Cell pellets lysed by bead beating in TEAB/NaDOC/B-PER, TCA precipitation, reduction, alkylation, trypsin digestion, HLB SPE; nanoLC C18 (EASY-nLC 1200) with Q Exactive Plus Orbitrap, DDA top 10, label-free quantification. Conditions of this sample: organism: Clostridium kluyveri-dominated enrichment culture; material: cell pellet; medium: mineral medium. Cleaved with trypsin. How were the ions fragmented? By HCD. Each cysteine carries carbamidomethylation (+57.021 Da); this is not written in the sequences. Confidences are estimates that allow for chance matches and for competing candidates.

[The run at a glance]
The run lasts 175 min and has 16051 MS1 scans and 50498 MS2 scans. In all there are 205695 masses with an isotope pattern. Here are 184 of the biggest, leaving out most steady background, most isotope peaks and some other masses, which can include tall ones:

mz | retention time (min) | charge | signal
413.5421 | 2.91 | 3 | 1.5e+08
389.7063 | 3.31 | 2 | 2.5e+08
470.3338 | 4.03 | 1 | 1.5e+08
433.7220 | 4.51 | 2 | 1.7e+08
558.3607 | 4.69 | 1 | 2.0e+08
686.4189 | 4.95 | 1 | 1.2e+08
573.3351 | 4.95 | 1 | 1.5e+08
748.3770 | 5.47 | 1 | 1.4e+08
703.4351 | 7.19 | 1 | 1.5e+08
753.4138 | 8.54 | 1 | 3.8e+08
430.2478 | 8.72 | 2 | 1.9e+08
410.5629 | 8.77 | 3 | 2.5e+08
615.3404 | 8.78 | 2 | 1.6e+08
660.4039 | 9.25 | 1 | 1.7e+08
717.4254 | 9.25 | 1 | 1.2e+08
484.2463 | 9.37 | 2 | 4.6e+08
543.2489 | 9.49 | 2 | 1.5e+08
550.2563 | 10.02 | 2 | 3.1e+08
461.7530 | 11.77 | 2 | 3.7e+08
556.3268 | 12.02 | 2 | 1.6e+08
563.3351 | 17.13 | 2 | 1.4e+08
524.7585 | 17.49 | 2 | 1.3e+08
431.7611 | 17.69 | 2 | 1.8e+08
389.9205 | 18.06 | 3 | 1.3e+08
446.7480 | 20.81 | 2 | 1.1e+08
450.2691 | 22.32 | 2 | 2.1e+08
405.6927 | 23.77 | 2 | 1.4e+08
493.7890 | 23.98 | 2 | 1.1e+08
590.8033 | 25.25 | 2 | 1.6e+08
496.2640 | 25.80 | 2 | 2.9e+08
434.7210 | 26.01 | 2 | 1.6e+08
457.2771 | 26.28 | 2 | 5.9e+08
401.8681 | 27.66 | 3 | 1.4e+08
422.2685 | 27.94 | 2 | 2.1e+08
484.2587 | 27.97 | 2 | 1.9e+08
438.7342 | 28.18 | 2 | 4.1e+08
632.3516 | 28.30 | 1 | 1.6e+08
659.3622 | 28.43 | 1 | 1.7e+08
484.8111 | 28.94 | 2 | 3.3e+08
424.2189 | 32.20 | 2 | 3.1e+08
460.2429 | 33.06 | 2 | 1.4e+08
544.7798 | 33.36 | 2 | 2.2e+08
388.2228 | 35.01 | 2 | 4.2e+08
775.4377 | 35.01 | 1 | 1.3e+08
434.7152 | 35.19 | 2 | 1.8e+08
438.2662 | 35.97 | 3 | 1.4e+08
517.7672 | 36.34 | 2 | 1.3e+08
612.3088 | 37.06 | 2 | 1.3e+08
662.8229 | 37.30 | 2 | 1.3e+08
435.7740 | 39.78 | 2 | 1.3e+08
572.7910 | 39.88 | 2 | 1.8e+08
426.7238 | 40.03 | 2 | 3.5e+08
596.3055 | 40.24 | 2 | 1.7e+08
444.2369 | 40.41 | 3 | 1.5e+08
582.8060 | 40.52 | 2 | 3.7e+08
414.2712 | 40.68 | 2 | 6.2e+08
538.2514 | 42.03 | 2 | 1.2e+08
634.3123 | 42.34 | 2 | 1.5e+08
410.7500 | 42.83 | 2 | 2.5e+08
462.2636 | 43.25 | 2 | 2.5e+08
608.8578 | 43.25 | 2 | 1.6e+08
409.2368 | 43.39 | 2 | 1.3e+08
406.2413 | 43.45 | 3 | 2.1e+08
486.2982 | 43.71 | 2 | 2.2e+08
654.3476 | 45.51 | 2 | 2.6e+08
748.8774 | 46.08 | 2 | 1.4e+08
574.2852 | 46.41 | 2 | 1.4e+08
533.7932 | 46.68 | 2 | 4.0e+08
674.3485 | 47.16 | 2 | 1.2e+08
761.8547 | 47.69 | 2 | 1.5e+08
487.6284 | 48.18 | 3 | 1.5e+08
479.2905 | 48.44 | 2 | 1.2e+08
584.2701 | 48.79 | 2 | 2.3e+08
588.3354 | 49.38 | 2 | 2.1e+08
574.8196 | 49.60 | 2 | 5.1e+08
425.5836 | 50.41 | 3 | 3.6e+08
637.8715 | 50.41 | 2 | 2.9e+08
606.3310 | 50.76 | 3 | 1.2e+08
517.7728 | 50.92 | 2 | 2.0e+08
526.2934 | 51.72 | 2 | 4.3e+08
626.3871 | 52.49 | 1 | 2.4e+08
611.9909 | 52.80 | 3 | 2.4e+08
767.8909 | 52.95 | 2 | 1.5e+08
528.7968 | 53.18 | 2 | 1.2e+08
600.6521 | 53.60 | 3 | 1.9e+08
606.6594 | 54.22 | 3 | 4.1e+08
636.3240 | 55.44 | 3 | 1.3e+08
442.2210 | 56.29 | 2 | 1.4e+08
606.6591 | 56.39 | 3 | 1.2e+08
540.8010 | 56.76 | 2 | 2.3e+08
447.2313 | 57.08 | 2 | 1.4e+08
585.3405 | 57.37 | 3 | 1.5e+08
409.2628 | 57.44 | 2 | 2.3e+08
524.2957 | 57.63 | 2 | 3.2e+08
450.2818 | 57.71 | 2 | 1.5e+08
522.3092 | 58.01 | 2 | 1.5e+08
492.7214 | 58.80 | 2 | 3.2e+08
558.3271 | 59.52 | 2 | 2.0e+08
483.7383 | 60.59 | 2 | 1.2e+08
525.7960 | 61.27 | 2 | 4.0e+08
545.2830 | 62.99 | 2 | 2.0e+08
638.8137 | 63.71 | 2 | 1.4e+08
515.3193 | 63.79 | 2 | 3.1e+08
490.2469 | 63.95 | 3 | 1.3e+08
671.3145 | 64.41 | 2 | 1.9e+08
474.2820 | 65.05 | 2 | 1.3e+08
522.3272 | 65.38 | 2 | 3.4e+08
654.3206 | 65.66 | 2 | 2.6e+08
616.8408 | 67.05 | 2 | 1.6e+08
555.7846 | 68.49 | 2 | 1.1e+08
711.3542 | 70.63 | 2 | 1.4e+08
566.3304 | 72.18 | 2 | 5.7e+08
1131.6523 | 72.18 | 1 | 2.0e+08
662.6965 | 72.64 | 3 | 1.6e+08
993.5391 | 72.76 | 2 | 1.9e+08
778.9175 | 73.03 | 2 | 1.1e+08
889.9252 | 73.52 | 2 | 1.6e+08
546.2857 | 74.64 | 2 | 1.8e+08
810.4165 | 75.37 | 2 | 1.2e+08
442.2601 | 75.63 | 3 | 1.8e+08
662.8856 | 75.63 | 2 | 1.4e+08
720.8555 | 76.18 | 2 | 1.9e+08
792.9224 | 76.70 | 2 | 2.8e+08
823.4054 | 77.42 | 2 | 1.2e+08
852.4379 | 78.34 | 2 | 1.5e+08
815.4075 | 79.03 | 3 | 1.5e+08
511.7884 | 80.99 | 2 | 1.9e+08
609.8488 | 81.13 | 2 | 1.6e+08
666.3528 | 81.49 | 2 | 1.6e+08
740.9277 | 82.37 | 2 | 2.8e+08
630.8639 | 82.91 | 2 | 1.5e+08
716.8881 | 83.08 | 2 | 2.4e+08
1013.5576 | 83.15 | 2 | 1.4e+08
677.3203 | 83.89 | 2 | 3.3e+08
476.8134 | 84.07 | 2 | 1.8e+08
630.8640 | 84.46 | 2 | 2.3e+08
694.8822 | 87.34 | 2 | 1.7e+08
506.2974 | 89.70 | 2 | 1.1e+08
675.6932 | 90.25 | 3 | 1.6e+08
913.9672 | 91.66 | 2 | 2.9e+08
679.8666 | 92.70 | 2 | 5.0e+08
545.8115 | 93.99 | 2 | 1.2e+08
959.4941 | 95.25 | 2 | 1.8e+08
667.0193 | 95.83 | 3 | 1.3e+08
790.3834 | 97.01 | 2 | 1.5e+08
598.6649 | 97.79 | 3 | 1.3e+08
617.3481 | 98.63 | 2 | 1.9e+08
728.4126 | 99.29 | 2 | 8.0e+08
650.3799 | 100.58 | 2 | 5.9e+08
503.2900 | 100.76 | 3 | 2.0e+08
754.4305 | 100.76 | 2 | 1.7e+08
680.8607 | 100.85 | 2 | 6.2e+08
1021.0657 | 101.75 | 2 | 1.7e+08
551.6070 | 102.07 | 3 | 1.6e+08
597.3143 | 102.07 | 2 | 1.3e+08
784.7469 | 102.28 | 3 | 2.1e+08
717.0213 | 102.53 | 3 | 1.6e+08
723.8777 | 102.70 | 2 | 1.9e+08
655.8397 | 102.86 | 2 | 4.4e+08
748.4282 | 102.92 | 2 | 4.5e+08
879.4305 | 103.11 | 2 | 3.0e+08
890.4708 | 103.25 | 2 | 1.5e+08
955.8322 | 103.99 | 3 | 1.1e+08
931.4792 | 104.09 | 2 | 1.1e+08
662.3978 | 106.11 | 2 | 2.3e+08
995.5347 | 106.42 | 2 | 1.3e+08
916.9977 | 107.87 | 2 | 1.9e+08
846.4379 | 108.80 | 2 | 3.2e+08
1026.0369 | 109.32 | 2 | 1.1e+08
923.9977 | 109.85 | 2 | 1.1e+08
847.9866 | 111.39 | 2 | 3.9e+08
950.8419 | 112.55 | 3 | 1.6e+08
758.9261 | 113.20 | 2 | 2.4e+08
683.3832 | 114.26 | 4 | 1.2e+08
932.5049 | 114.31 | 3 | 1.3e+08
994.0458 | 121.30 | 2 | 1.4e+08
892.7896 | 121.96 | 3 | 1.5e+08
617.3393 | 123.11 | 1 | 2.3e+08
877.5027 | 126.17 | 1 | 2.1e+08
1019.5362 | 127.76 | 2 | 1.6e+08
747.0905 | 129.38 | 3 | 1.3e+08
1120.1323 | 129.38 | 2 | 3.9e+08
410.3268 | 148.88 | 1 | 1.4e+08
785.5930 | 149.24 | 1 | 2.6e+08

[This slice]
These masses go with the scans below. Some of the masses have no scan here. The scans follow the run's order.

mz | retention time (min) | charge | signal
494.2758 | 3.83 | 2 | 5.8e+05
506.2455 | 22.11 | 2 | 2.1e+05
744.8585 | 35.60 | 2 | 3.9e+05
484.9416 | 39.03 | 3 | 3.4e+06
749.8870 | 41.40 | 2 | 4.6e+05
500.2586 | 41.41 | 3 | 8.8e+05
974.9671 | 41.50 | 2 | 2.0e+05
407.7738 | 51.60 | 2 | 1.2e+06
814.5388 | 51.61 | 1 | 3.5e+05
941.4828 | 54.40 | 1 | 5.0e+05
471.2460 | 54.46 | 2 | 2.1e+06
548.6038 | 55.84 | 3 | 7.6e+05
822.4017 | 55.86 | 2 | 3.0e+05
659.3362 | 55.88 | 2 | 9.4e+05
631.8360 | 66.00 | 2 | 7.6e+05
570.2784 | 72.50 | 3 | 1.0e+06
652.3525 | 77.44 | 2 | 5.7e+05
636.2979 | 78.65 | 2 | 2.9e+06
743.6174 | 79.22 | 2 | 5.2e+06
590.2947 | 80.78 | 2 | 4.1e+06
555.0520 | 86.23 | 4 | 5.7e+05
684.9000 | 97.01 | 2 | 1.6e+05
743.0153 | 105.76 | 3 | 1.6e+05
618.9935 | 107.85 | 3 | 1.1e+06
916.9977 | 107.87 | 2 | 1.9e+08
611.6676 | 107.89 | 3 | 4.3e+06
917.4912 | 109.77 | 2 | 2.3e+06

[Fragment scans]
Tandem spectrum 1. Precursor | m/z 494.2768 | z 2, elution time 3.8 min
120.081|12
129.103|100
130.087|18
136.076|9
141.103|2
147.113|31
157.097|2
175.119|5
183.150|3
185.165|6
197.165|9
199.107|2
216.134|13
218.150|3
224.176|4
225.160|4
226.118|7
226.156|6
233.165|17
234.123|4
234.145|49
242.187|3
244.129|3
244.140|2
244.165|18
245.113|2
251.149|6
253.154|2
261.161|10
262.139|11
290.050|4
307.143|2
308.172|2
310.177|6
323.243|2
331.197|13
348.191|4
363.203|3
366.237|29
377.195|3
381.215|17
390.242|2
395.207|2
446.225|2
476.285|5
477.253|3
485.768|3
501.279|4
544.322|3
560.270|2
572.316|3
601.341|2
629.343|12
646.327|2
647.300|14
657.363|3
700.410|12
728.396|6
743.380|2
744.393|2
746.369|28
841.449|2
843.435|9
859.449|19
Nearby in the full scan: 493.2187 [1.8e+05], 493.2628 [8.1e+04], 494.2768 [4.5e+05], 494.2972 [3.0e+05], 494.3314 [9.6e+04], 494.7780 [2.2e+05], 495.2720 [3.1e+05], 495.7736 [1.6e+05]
Rank 1: KLVSNDSPK [confident]
Marked peaks: 147.113 is y1, 244.165 is y2, 331.197 is y3, 446.225 is y4, 560.270 is y5, 647.300 is y6, 746.369 is y7, 859.449 is y8, 242.187 is b2, 657.363 is b6, 744.393 is b7, 841.449 is b8, 129.103 is y1-H2O, 130.087 is y1-NH3, 226.156 is y2-H2O, 224.176 is b2-H2O, 225.160 is b2-NH3, 323.243 is b3-H2O, 485.768 is prec-NH3²⁺

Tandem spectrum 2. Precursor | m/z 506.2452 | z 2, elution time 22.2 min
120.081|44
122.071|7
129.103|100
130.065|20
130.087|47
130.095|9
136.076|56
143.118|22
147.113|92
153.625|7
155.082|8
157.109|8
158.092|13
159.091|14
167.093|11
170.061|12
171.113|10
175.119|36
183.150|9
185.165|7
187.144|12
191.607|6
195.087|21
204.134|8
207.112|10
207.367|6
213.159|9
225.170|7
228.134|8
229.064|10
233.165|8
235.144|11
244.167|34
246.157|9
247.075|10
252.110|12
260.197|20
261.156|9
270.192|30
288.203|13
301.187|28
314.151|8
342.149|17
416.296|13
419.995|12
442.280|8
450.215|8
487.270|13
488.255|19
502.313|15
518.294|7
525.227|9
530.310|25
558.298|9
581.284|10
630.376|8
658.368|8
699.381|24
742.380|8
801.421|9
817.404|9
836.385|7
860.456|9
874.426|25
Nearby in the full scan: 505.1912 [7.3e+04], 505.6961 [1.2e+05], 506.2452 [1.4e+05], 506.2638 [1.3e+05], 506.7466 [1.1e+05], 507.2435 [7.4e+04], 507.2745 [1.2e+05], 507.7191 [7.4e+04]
Rank 1: HGGMAAWGPK [confident]
Marked peaks: 147.113 is y1, 244.167 is y2, 301.187 is y3, 487.270 is y4, 558.298 is y5, 817.404 is y8, 874.426 is y9, 195.087 is b2, 252.110 is b3, 525.227 is b6, 129.103 is y1-H2O, 130.087 is y1-NH3, 167.093 is a2, 159.091 is Imm-W

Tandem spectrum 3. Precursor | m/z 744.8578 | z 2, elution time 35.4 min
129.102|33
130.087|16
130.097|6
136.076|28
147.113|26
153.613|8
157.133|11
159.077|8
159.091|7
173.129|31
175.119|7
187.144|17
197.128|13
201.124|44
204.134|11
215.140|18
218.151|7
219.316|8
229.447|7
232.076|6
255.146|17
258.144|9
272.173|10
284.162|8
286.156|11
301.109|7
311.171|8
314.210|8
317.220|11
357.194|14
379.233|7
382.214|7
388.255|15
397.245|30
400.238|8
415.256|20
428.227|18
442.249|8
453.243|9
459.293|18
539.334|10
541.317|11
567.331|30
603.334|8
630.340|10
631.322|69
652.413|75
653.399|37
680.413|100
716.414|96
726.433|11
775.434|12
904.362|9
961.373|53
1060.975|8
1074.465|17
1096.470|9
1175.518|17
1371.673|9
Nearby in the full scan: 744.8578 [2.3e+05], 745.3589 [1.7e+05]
Rank 1: SLITLGGGSSHDCGK [confident]
Marked peaks: 147.113 is y1, 204.134 is y2, 904.362 is y9, 961.373 is y10, 1074.465 is y11, 1175.518 is y12, 201.124 is b2, 314.210 is b3, 415.256 is b4, 129.102 is y1-H2O, 130.087 is y1-NH3, 397.245 is b4-H2O, 173.129 is a2

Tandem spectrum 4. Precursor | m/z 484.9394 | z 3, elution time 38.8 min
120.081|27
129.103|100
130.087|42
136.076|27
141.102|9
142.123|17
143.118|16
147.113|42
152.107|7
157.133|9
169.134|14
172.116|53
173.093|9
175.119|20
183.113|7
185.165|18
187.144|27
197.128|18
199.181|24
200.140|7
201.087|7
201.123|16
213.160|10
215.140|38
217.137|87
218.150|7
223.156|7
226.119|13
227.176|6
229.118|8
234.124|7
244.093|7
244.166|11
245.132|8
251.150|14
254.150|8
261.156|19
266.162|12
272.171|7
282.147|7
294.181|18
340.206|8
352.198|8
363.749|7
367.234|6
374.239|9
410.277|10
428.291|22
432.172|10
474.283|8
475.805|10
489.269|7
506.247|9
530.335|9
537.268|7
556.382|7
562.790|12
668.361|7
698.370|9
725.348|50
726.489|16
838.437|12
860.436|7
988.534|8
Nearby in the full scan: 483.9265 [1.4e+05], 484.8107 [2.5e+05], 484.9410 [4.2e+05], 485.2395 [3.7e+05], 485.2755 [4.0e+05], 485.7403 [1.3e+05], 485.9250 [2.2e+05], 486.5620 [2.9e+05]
Rank 1: LTLHKEELDINK [confident]
Marked peaks: 147.113 is y1, 261.156 is y2, 374.239 is y3, 489.269 is y4, 860.436 is y7, 988.534 is y8, 215.140 is b2, 129.103 is y1-H2O, 130.087 is y1-NH3, 197.128 is b2-H2O, 187.144 is a2, 352.198 is int. TLH

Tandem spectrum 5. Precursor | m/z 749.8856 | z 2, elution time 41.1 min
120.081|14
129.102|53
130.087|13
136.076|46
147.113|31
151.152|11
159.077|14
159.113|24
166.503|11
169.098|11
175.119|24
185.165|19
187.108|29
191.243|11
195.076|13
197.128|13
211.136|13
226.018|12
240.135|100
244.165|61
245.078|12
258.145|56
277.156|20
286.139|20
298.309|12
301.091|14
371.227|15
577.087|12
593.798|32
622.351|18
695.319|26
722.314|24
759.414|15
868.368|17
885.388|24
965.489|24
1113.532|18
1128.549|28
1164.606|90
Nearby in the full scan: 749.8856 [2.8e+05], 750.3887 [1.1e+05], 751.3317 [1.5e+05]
Rank 1: ASVLYNQDNHLPK [confident]
Marked peaks: 147.113 is y1, 244.165 is y2, 965.489 is y8, 1128.549 is y9, 159.077 is b2, 258.145 is b3, 371.227 is b4, 129.102 is y1-H2O, 130.087 is y1-NH3, 240.135 is b3-H2O, 136.076 is Imm-Y

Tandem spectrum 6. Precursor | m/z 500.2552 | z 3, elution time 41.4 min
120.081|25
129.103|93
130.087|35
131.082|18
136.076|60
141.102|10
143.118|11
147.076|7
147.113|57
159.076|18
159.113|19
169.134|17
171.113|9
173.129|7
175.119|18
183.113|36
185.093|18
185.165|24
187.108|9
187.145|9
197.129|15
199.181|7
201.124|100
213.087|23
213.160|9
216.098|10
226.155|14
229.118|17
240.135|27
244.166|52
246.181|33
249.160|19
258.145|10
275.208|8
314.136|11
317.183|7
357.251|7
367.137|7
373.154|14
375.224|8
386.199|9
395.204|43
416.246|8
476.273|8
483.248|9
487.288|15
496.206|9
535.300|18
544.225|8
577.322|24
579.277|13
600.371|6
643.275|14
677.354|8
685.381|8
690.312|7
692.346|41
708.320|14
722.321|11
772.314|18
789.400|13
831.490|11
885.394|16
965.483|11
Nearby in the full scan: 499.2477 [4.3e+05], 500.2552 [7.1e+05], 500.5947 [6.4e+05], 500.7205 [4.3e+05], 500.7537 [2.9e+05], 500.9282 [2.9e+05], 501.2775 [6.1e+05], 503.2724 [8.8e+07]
The same neutral mass as scan 5, in a different charge state and at about the same time. Recurring here: scan 5's b2, b3, y1, y2 and y8.
Rank 1: ASVLYNQDNHLPK [probable]
Marked peaks: 147.113 is y1, 244.166 is y2, 357.251 is y3, 965.483 is y8, 483.248 is y8²⁺, 159.076 is b2, 258.145 is b3, 129.103 is y1-H2O, 130.087 is y1-NH3, 226.155 is y2-H2O, 240.135 is b3-H2O, 131.082 is a2, 367.137 is int. DNH, 136.076 is Imm-Y

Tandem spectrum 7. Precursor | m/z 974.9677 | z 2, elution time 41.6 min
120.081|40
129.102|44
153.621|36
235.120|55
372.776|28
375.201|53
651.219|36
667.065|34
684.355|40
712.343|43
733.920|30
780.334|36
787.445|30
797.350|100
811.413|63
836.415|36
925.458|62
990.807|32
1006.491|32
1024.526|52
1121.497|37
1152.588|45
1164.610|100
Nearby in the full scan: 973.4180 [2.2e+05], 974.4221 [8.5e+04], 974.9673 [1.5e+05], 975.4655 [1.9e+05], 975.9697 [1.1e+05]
Rank 1: none found

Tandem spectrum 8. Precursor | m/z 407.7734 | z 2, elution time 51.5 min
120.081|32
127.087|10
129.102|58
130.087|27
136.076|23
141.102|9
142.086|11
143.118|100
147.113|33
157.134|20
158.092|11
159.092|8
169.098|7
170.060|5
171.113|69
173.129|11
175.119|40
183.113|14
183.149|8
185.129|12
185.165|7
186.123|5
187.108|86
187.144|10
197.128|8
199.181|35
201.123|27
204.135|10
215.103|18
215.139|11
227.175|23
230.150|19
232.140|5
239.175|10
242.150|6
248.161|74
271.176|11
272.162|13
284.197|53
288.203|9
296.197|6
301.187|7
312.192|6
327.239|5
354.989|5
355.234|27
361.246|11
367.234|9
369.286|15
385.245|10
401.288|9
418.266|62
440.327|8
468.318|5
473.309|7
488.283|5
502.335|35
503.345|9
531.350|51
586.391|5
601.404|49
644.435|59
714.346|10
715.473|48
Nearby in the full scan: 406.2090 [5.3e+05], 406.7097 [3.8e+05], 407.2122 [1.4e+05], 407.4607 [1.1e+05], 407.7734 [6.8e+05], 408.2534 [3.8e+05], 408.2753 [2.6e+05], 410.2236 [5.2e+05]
Rank 1: VALLGITK [confident]
Marked peaks: 147.113 is y1, 248.161 is y2, 361.246 is y3, 418.266 is y4, 531.350 is y5, 644.435 is y6, 715.473 is y7, 171.113 is b2, 284.197 is b3, 129.102 is y1-H2O, 130.087 is y1-NH3, 230.150 is y2-H2O, 201.123 is y4-NH3²⁺, 143.118 is a2, 157.134 is int. AL-CO, 185.129 is int. AL, 187.144 is int. IT-CO, 197.128 is int. IT-H2O, 199.181 is int. LL-CO, 215.139 is int. IT, 227.175 is int. LL, 272.162 is int. GIT, 355.234 is int. ALLG, 385.245 is int. LGIT

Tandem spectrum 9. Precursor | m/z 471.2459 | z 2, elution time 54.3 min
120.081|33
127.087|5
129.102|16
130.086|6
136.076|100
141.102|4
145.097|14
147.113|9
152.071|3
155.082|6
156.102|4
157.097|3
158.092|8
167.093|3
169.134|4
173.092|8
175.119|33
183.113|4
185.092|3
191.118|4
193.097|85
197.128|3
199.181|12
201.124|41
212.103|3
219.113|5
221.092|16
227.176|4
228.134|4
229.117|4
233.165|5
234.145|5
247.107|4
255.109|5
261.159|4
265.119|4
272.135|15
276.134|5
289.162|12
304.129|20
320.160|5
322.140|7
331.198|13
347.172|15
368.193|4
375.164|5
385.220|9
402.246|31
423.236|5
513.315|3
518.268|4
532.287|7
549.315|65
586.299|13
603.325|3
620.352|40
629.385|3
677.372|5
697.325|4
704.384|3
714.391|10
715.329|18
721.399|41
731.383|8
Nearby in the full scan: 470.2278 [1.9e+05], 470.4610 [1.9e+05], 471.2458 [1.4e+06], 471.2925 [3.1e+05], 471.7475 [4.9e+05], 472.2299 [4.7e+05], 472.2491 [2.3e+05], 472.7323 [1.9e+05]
Rank 1: GYTAFLNR [confident]
Marked peaks: 175.119 is y1, 289.162 is y2, 402.246 is y3, 549.315 is y4, 620.352 is y5, 721.399 is y6, 221.092 is b2, 322.140 is b3, 158.092 is y1-NH3, 272.135 is y2-NH3, 385.220 is y3-NH3, 532.287 is y4-NH3, 603.325 is y5-NH3, 304.129 is b3-H2O, 375.164 is b4-H2O, 193.097 is a2, 145.097 is int. TA-CO, 155.082 is int. TA-H2O, 173.092 is int. TA, 191.118 is int. AF-CO, 219.113 is int. AF, 228.134 is int. LN, 233.165 is int. FL-CO, 247.107 is int. YT-H2O, 261.159 is int. FL, 265.119 is int. YT, 320.160 is int. TAF, 120.081 is Imm-F, 136.076 is Imm-Y

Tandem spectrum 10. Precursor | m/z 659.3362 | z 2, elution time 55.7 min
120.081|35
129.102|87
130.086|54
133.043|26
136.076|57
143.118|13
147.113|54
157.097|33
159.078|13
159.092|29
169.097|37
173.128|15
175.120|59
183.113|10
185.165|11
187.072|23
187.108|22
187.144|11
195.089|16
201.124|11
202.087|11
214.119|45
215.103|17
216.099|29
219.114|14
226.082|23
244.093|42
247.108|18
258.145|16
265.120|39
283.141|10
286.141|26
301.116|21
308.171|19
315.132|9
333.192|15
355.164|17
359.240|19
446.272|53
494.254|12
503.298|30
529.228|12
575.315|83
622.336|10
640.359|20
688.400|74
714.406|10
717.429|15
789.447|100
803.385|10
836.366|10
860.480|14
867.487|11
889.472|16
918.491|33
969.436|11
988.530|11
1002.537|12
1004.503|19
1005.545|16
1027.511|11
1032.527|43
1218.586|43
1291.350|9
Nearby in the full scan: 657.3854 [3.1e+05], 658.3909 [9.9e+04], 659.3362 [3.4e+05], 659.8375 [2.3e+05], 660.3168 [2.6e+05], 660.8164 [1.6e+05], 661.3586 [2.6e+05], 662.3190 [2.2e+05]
Rank 1: VGENETIESALR [confident]
Marked peaks: 175.120 is y1, 359.240 is y3, 446.272 is y4, 575.315 is y5, 688.400 is y6, 789.447 is y7, 918.491 is y8, 1032.527 is y9, 1218.586 is y11, 157.097 is b2, 286.141 is b3, 529.228 is b5, 129.102 is a2, 258.145 is a3, 159.078 is int. SA, 187.072 is int. GE, 216.099 is int. EN-CO, 226.082 is int. EN-H2O, 244.093 is int. EN, 301.116 is int. GEN

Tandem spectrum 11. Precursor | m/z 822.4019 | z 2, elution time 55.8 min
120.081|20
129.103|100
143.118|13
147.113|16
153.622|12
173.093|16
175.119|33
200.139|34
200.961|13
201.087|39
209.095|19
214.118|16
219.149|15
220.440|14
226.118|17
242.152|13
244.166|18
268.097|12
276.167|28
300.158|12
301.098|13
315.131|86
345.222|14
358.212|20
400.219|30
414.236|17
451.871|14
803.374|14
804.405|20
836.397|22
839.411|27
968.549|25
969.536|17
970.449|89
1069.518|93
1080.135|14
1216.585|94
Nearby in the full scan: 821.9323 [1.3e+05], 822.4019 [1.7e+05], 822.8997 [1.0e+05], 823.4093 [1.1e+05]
Rank 1: AENIFVMNENHAVR [confident]
Marked peaks: 175.119 is y1, 345.222 is y3, 839.411 is y7, 970.449 is y8, 1069.518 is y9, 1216.585 is y10, 201.087 is b2, 315.131 is b3, 173.093 is a2, 120.081 is Imm-F

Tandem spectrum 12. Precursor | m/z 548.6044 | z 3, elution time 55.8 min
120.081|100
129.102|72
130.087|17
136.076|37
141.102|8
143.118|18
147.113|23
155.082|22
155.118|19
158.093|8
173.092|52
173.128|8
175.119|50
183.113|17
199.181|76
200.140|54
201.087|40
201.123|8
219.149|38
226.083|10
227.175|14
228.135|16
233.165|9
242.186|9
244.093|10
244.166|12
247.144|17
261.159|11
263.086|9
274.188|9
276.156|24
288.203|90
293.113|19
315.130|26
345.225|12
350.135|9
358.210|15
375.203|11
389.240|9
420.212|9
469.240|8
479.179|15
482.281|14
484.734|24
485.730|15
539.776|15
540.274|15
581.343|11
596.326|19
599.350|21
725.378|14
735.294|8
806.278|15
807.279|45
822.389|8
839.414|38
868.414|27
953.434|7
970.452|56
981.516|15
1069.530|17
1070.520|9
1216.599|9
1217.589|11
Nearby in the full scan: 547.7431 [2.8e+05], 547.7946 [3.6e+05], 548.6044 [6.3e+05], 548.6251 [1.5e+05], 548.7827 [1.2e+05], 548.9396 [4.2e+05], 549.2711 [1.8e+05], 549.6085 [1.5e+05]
Same neutral mass as scan 11, in a different charge state and at about the same time. The peaks in common include scan 11's b2, b3, y1, y3, y7, y8, y9 and y10.
Rank 1: AENIFVMNENHAVR [confident]
Marked peaks: 175.119 is y1, 274.188 is y2, 345.225 is y3, 482.281 is y4, 596.326 is y5, 725.378 is y6, 839.414 is y7, 420.212 is y7²⁺, 970.452 is y8, 485.730 is y8²⁺, 1069.530 is y9, 1216.599 is y10, 201.087 is b2, 315.130 is b3, 158.093 is y1-NH3, 822.389 is y7-NH3, 953.434 is y8-NH3, 173.092 is a2, 375.203 is int. NIF, 120.081 is Imm-F

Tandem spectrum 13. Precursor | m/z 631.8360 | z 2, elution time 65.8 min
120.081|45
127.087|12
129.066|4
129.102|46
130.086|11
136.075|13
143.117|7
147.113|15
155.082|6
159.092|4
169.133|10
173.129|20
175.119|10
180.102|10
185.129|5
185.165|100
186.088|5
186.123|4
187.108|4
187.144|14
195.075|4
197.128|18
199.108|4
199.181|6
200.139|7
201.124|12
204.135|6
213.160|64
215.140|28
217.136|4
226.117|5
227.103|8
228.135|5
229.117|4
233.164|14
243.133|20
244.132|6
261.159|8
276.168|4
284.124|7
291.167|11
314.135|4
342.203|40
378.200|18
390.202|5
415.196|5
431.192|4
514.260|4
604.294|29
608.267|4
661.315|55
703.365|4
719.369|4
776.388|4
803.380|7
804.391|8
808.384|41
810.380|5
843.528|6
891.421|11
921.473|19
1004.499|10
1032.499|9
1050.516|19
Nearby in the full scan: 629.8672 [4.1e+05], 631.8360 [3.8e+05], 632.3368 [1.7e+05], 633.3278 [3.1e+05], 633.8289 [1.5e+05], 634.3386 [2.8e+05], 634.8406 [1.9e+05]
Rank 1: VIEIFGPESSGK [confident]
Marked peaks: 147.113 is y1, 204.135 is y2, 291.167 is y3, 378.200 is y4, 604.294 is y6, 661.315 is y7, 808.384 is y8, 921.473 is y9, 1050.516 is y10, 213.160 is b2, 342.203 is b3, 129.102 is y1-H2O, 130.086 is y1-NH3, 186.123 is y2-H2O, 187.108 is y2-NH3, 1032.499 is y10-H2O, 185.165 is a2, 127.087 is int. GP-CO, 155.082 is int. GP, 199.108 is int. PE-CO, 215.140 is int. IE-CO, 227.103 is int. PE, 233.164 is int. IF-CO, 243.133 is int. IE, 261.159 is int. IF, 284.124 is int. GPE, 314.135 is int. PES, 390.202 is int. EIF, 431.192 is int. FGPE, 120.081 is Imm-F

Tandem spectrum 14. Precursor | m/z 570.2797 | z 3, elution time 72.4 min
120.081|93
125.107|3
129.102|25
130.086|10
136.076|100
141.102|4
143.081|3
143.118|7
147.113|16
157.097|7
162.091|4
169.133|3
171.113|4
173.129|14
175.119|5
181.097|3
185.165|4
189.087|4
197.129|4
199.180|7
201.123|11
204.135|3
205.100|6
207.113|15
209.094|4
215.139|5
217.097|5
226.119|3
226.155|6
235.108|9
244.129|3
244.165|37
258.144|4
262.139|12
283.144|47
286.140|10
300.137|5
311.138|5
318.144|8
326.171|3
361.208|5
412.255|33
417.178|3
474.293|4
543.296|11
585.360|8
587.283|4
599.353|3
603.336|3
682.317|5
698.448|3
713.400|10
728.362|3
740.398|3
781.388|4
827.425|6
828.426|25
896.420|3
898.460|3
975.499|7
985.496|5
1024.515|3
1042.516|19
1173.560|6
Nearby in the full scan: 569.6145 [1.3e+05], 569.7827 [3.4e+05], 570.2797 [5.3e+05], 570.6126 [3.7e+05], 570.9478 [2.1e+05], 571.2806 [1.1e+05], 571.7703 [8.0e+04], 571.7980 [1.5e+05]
Rank 1: LSFSTMGSASHELVDK [confident]
Marked peaks: 147.113 is y1, 262.139 is y2, 361.208 is y3, 474.293 is y4, 603.336 is y5, 740.398 is y6, 827.425 is y7, 898.460 is y8, 985.496 is y9, 1042.516 is y10, 1173.560 is y11, 587.283 is y11²⁺, 201.123 is b2, 129.102 is y1-H2O, 130.086 is y1-NH3, 244.129 is y2-H2O, 1024.515 is y10-H2O, 173.129 is a2, 120.081 is Imm-F

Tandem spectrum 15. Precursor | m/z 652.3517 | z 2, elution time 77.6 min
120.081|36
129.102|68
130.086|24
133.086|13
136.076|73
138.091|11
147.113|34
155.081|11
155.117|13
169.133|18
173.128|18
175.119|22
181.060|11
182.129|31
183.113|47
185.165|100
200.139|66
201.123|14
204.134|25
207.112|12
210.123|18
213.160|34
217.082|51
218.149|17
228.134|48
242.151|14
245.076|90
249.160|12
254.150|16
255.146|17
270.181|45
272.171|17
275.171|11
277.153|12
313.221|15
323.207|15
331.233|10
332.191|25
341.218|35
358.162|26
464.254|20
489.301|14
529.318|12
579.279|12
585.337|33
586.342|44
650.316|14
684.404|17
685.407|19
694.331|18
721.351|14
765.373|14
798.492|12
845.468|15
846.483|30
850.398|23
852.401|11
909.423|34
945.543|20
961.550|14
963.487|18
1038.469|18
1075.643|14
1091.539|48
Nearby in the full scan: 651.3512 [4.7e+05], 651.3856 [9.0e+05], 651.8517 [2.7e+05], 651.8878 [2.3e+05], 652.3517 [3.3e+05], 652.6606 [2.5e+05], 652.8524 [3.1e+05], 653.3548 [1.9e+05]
Rank 1: LVGAIEAADSMVK [confident]
Marked peaks: 147.113 is y1, 464.254 is y4, 579.279 is y5, 650.316 is y6, 721.351 is y7, 850.398 is y8, 963.487 is y9, 1091.539 is y11, 213.160 is b2, 270.181 is b3, 341.218 is b4, 129.102 is y1-H2O, 130.086 is y1-NH3, 323.207 is b4-H2O, 185.165 is a2, 313.221 is a4, 228.134 is int. VGA, 242.151 is int. GAI

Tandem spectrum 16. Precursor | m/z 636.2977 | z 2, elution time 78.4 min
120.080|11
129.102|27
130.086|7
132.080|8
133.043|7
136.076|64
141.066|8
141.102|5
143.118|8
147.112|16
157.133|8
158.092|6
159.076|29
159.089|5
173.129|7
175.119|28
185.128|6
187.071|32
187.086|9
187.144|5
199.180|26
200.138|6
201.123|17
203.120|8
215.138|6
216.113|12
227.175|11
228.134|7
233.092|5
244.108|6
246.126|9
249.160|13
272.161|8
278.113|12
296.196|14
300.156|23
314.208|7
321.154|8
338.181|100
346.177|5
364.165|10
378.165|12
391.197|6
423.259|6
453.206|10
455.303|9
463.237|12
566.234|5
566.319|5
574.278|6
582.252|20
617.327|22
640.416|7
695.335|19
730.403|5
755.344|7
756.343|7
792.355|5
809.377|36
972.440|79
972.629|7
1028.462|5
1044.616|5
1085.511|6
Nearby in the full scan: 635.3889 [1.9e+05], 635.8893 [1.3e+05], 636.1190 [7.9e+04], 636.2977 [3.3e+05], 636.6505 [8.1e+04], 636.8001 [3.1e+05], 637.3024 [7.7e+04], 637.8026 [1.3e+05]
Rank 1: DAIYNIEDYR [confident]
Marked peaks: 175.119 is y1, 338.181 is y2, 453.206 is y3, 582.252 is y4, 695.335 is y5, 809.377 is y6, 972.440 is y7, 187.071 is b2, 300.156 is b3, 158.092 is y1-NH3, 321.154 is y2-NH3, 792.355 is y6-NH3, 159.076 is a2, 272.161 is a3, 157.133 is int. AI-CO, 185.128 is int. AI, 200.138 is int. NI-CO, 228.134 is int. NI, 278.113 is int. YN, 391.197 is int. IYN, 136.076 is Imm-Y

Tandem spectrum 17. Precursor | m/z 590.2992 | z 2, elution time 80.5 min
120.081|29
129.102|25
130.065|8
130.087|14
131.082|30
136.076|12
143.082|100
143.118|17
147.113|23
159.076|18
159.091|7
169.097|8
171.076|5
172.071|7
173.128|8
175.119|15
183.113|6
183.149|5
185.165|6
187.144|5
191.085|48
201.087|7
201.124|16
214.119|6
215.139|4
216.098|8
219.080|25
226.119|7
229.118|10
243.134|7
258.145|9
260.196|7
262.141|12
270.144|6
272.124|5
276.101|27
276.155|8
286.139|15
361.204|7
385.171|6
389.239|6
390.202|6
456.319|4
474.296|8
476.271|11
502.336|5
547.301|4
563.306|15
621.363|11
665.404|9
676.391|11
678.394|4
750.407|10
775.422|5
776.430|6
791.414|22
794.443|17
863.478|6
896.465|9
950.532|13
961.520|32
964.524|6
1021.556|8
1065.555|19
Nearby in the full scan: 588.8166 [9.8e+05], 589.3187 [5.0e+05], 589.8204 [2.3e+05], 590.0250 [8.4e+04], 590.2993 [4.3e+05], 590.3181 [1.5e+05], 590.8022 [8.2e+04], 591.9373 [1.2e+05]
Rank 1: SMGIDISSLEK [confident]
Marked peaks: 147.113 is y1, 276.155 is y2, 389.239 is y3, 476.271 is y4, 563.306 is y5, 676.391 is y6, 791.414 is y7, 961.520 is y9, 219.080 is b2, 276.101 is b3, 129.102 is y1-H2O, 130.087 is y1-NH3, 258.145 is y2-H2O, 191.085 is a2, 286.139 is int. GID

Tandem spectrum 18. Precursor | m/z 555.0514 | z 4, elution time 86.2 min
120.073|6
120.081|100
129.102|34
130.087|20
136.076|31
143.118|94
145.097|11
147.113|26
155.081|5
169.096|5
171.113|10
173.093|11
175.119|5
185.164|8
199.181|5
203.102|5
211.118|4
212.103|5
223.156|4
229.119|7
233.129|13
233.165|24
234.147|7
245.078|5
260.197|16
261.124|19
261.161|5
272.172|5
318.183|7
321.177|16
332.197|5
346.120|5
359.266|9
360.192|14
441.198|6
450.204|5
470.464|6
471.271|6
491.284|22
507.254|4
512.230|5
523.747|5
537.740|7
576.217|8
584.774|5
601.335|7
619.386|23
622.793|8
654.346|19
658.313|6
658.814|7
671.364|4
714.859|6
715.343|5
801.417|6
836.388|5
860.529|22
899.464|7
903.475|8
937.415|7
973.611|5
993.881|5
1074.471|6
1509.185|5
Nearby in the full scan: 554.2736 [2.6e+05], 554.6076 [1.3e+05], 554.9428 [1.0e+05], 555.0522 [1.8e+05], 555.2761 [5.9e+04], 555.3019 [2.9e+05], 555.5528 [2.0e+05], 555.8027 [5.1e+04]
Rank 1: GIFLTHGHEDHIGALPYVLK [probable]
Marked peaks: 147.113 is y1, 260.197 is y2, 359.266 is y3, 619.386 is y5, 860.529 is y8, 973.611 is y9, 171.113 is b2, 318.183 is b3, 622.793 is b11²⁺, 129.102 is y1-H2O, 130.087 is y1-NH3, 143.118 is a2, 233.129 is int. PY-CO, 233.165 is int. IF-CO, 245.078 is int. ED, 261.124 is int. PY, 261.161 is int. IF, 360.192 is int. PYV, 120.081 is Imm-F, 136.076 is Imm-Y

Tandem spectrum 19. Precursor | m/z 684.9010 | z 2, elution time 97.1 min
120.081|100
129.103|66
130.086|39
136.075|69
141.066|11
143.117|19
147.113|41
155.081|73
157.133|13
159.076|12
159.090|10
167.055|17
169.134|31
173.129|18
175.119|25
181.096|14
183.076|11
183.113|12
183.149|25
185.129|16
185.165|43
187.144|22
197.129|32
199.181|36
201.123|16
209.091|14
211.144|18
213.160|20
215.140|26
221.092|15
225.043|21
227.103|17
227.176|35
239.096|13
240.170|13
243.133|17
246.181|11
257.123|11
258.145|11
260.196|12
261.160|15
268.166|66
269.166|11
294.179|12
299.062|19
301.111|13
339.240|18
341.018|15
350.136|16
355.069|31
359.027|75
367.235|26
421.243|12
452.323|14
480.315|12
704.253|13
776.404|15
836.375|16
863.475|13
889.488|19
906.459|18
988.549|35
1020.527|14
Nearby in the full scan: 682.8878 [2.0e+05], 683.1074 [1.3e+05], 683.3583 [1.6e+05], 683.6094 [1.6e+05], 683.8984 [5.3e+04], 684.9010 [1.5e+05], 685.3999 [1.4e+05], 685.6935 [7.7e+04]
Rank 1: IPGIVLMENAAIK [confident]
Marked peaks: 147.113 is y1, 260.196 is y2, 776.404 is y7, 889.488 is y8, 988.549 is y9, 211.144 is b2, 268.166 is b3, 480.315 is b5, 129.103 is y1-H2O, 130.086 is y1-NH3, 183.149 is a2, 240.170 is a3, 452.323 is a5

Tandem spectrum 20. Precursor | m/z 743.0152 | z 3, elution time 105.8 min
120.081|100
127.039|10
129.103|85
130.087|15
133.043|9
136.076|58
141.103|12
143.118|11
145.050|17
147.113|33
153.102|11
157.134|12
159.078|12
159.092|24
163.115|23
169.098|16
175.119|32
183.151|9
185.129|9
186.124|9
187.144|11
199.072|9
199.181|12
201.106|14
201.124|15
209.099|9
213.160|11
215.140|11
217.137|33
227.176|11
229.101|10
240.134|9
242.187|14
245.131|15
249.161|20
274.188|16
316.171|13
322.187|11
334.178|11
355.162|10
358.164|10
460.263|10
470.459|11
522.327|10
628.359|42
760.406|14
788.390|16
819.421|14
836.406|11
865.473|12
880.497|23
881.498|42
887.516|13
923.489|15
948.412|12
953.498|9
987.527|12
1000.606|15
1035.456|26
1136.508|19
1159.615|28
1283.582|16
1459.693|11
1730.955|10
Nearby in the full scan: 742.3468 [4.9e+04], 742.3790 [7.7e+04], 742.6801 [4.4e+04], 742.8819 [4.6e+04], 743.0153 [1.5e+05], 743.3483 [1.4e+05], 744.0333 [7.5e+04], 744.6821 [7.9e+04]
Rank 1: IKN[Deamidated]GGPFPMFTSCCPAWVR selected as M+1 [probable]
Marked peaks: 175.119 is y1, 274.188 is y2, 460.263 is y3, 628.359 is y5, 788.390 is y6, 948.412 is y7, 1035.456 is y8, 1136.508 is y9, 1283.582 is y10, 242.187 is b2, 120.081 is Imm-F, 133.043 is Imm-C(cam), 159.092 is Imm-W

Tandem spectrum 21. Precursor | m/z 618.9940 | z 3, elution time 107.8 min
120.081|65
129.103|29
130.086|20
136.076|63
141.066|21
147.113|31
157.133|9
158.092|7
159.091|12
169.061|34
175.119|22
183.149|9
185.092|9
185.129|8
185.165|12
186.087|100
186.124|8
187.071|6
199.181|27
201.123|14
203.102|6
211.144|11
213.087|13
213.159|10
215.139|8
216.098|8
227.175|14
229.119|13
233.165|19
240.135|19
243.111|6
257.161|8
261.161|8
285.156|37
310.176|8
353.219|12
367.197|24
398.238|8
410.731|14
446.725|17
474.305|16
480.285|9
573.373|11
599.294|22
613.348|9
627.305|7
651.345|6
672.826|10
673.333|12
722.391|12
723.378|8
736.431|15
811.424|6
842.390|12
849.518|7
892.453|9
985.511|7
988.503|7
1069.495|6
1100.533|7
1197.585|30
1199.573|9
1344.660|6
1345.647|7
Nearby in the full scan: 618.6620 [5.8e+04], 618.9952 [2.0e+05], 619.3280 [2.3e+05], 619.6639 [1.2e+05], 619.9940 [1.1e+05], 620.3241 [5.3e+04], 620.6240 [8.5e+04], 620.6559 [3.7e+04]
Rank 1: ANVLIFPDIQAGNIGYK + a sodium ion in place of a proton (+21.982 Da) (site open) [probable]
Marked peaks: 147.113 is y1, 310.176 is y2, 367.197 is y3, 480.285 is y4, 651.345 is y6, 722.391 is y7, 1100.533 is y10, 1197.585 is y11, 599.294 is y11²⁺, 1344.660 is y12, 672.826 is y12²⁺, 186.087 is b2, 285.156 is b3, 398.238 is b4, 892.453 is b8, 129.103 is y1-H2O, 130.086 is y1-NH3, 169.061 is b2-NH3, 988.503 is b9-NH3, 158.092 is a2, 257.161 is a3, 185.165 is int. VL-CO, 199.181 is int. LI-CO, 213.159 is int. VL, 227.175 is int. LI, 233.165 is int. IF-CO, 243.111 is int. AGN, 261.161 is int. IF, 120.081 is Imm-F, 136.076 is Imm-Y, 673.333 is y12²⁺ 13C

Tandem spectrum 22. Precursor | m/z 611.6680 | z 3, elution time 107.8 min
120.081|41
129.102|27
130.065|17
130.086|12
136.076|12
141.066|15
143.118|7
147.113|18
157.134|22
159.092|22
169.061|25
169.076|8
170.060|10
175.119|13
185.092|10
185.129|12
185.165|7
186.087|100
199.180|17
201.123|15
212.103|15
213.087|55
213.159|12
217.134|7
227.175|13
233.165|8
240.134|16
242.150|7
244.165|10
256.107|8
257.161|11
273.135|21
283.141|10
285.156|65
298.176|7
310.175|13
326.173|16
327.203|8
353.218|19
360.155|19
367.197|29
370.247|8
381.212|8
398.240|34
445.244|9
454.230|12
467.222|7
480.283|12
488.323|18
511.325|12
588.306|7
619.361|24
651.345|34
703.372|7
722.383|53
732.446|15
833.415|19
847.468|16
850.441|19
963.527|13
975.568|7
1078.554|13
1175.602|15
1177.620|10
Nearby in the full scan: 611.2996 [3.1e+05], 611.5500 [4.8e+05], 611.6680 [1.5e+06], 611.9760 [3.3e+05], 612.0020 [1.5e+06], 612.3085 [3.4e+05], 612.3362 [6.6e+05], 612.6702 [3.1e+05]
Against scan 21, this peptide measures about 21.98 Da lighter. The peaks in common include scan 21's b3, b4, y1, y2, y3, y4, y6 and y7. Shifted by that mass, divided by the ion's charge: that scan's y10 to 1078.554, y11 to 1175.602, y11²⁺ to 588.306.
Rank 1: ANVLIFPDIQAGNIGYK [confident]
Marked peaks: 147.113 is y1, 310.175 is y2, 367.197 is y3, 480.283 is y4, 651.345 is y6, 326.173 is y6²⁺, 722.383 is y7, 850.441 is y8, 963.527 is y9, 1078.554 is y10, 1175.602 is y11, 588.306 is y11²⁺, 186.087 is b2, 285.156 is b3, 398.240 is b4, 511.325 is b5, 129.102 is y1-H2O, 130.086 is y1-NH3, 833.415 is y8-NH3, 169.061 is b2-NH3, 381.212 is b4-NH3, 257.161 is a3, 370.247 is a4, 185.092 is int. PD-CO, 185.165 is int. VL-CO, 199.180 is int. LI-CO, 213.087 is int. PD, 213.159 is int. VL, 227.175 is int. LI, 242.150 is int. IQ, 327.203 is int. NVL, 360.155 is int. FPD, 454.230 is int. PDIQ, 120.081 is Imm-F, 136.076 is Imm-Y
Likely interfering peptide: NWQDLSDKDIMSIIR, 3+, precursor 611.98. Ions: 175.119 is y1, 619.361 is y5, 732.446 is y6, 847.468 is y7, 975.568 is y8, 1177.620 is y10

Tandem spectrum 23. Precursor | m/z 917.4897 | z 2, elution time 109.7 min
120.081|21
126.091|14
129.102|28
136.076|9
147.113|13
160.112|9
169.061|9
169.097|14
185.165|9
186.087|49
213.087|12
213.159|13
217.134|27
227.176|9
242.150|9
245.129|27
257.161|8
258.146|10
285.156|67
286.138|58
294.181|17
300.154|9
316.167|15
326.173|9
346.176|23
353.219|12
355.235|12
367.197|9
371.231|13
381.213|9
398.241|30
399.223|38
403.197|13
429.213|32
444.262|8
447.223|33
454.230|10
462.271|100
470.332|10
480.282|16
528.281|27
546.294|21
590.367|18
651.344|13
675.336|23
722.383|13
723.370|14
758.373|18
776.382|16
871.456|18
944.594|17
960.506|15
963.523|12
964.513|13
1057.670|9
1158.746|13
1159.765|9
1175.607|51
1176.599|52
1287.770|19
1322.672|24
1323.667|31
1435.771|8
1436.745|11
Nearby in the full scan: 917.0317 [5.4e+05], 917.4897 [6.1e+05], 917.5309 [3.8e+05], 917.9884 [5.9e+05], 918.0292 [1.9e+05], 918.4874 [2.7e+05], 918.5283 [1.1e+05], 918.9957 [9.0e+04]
Rank 1: no peptide assigned

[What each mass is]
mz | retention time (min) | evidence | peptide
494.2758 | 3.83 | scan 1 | KLVSNDSPK
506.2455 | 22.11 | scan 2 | HGGMAAWGPK
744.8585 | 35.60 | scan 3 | SLITLGGGSSHDCGK
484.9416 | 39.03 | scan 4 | LTLHKEELDINK
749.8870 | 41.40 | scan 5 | ASVLYNQDNHLPK
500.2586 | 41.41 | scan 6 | ASVLYNQDNHLPK
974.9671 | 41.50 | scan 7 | not assigned
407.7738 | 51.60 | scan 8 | VALLGITK
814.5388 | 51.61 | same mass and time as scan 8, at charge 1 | VALLGITK
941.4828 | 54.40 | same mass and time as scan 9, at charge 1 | GYTAFLNR
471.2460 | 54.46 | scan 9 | GYTAFLNR
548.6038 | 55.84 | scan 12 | AENIFVMNENHAVR
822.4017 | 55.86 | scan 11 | AENIFVMNENHAVR
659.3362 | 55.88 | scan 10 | VGENETIESALR
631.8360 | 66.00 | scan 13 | VIEIFGPESSGK
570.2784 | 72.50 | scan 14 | LSFSTMGSASHELVDK
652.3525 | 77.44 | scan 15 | LVGAIEAADSMVK
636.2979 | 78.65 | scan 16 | DAIYNIEDYR
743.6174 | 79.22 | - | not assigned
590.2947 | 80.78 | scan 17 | SMGIDISSLEK
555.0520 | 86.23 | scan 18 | GIFLTHGHEDHIGALPYVLK
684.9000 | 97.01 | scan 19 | IPGIVLMENAAIK
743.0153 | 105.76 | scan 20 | IKN[Deamidated]GGPFPMFTSCCPAWVR selected as M+1
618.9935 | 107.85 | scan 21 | ANVLIFPDIQAGNIGYK and a sodium ion in place of a proton (+21.982 Da), position not fixed by the fragments
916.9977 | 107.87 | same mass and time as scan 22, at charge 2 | ANVLIFPDIQAGNIGYK
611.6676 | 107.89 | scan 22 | ANVLIFPDIQAGNIGYK
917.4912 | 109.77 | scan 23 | not assigned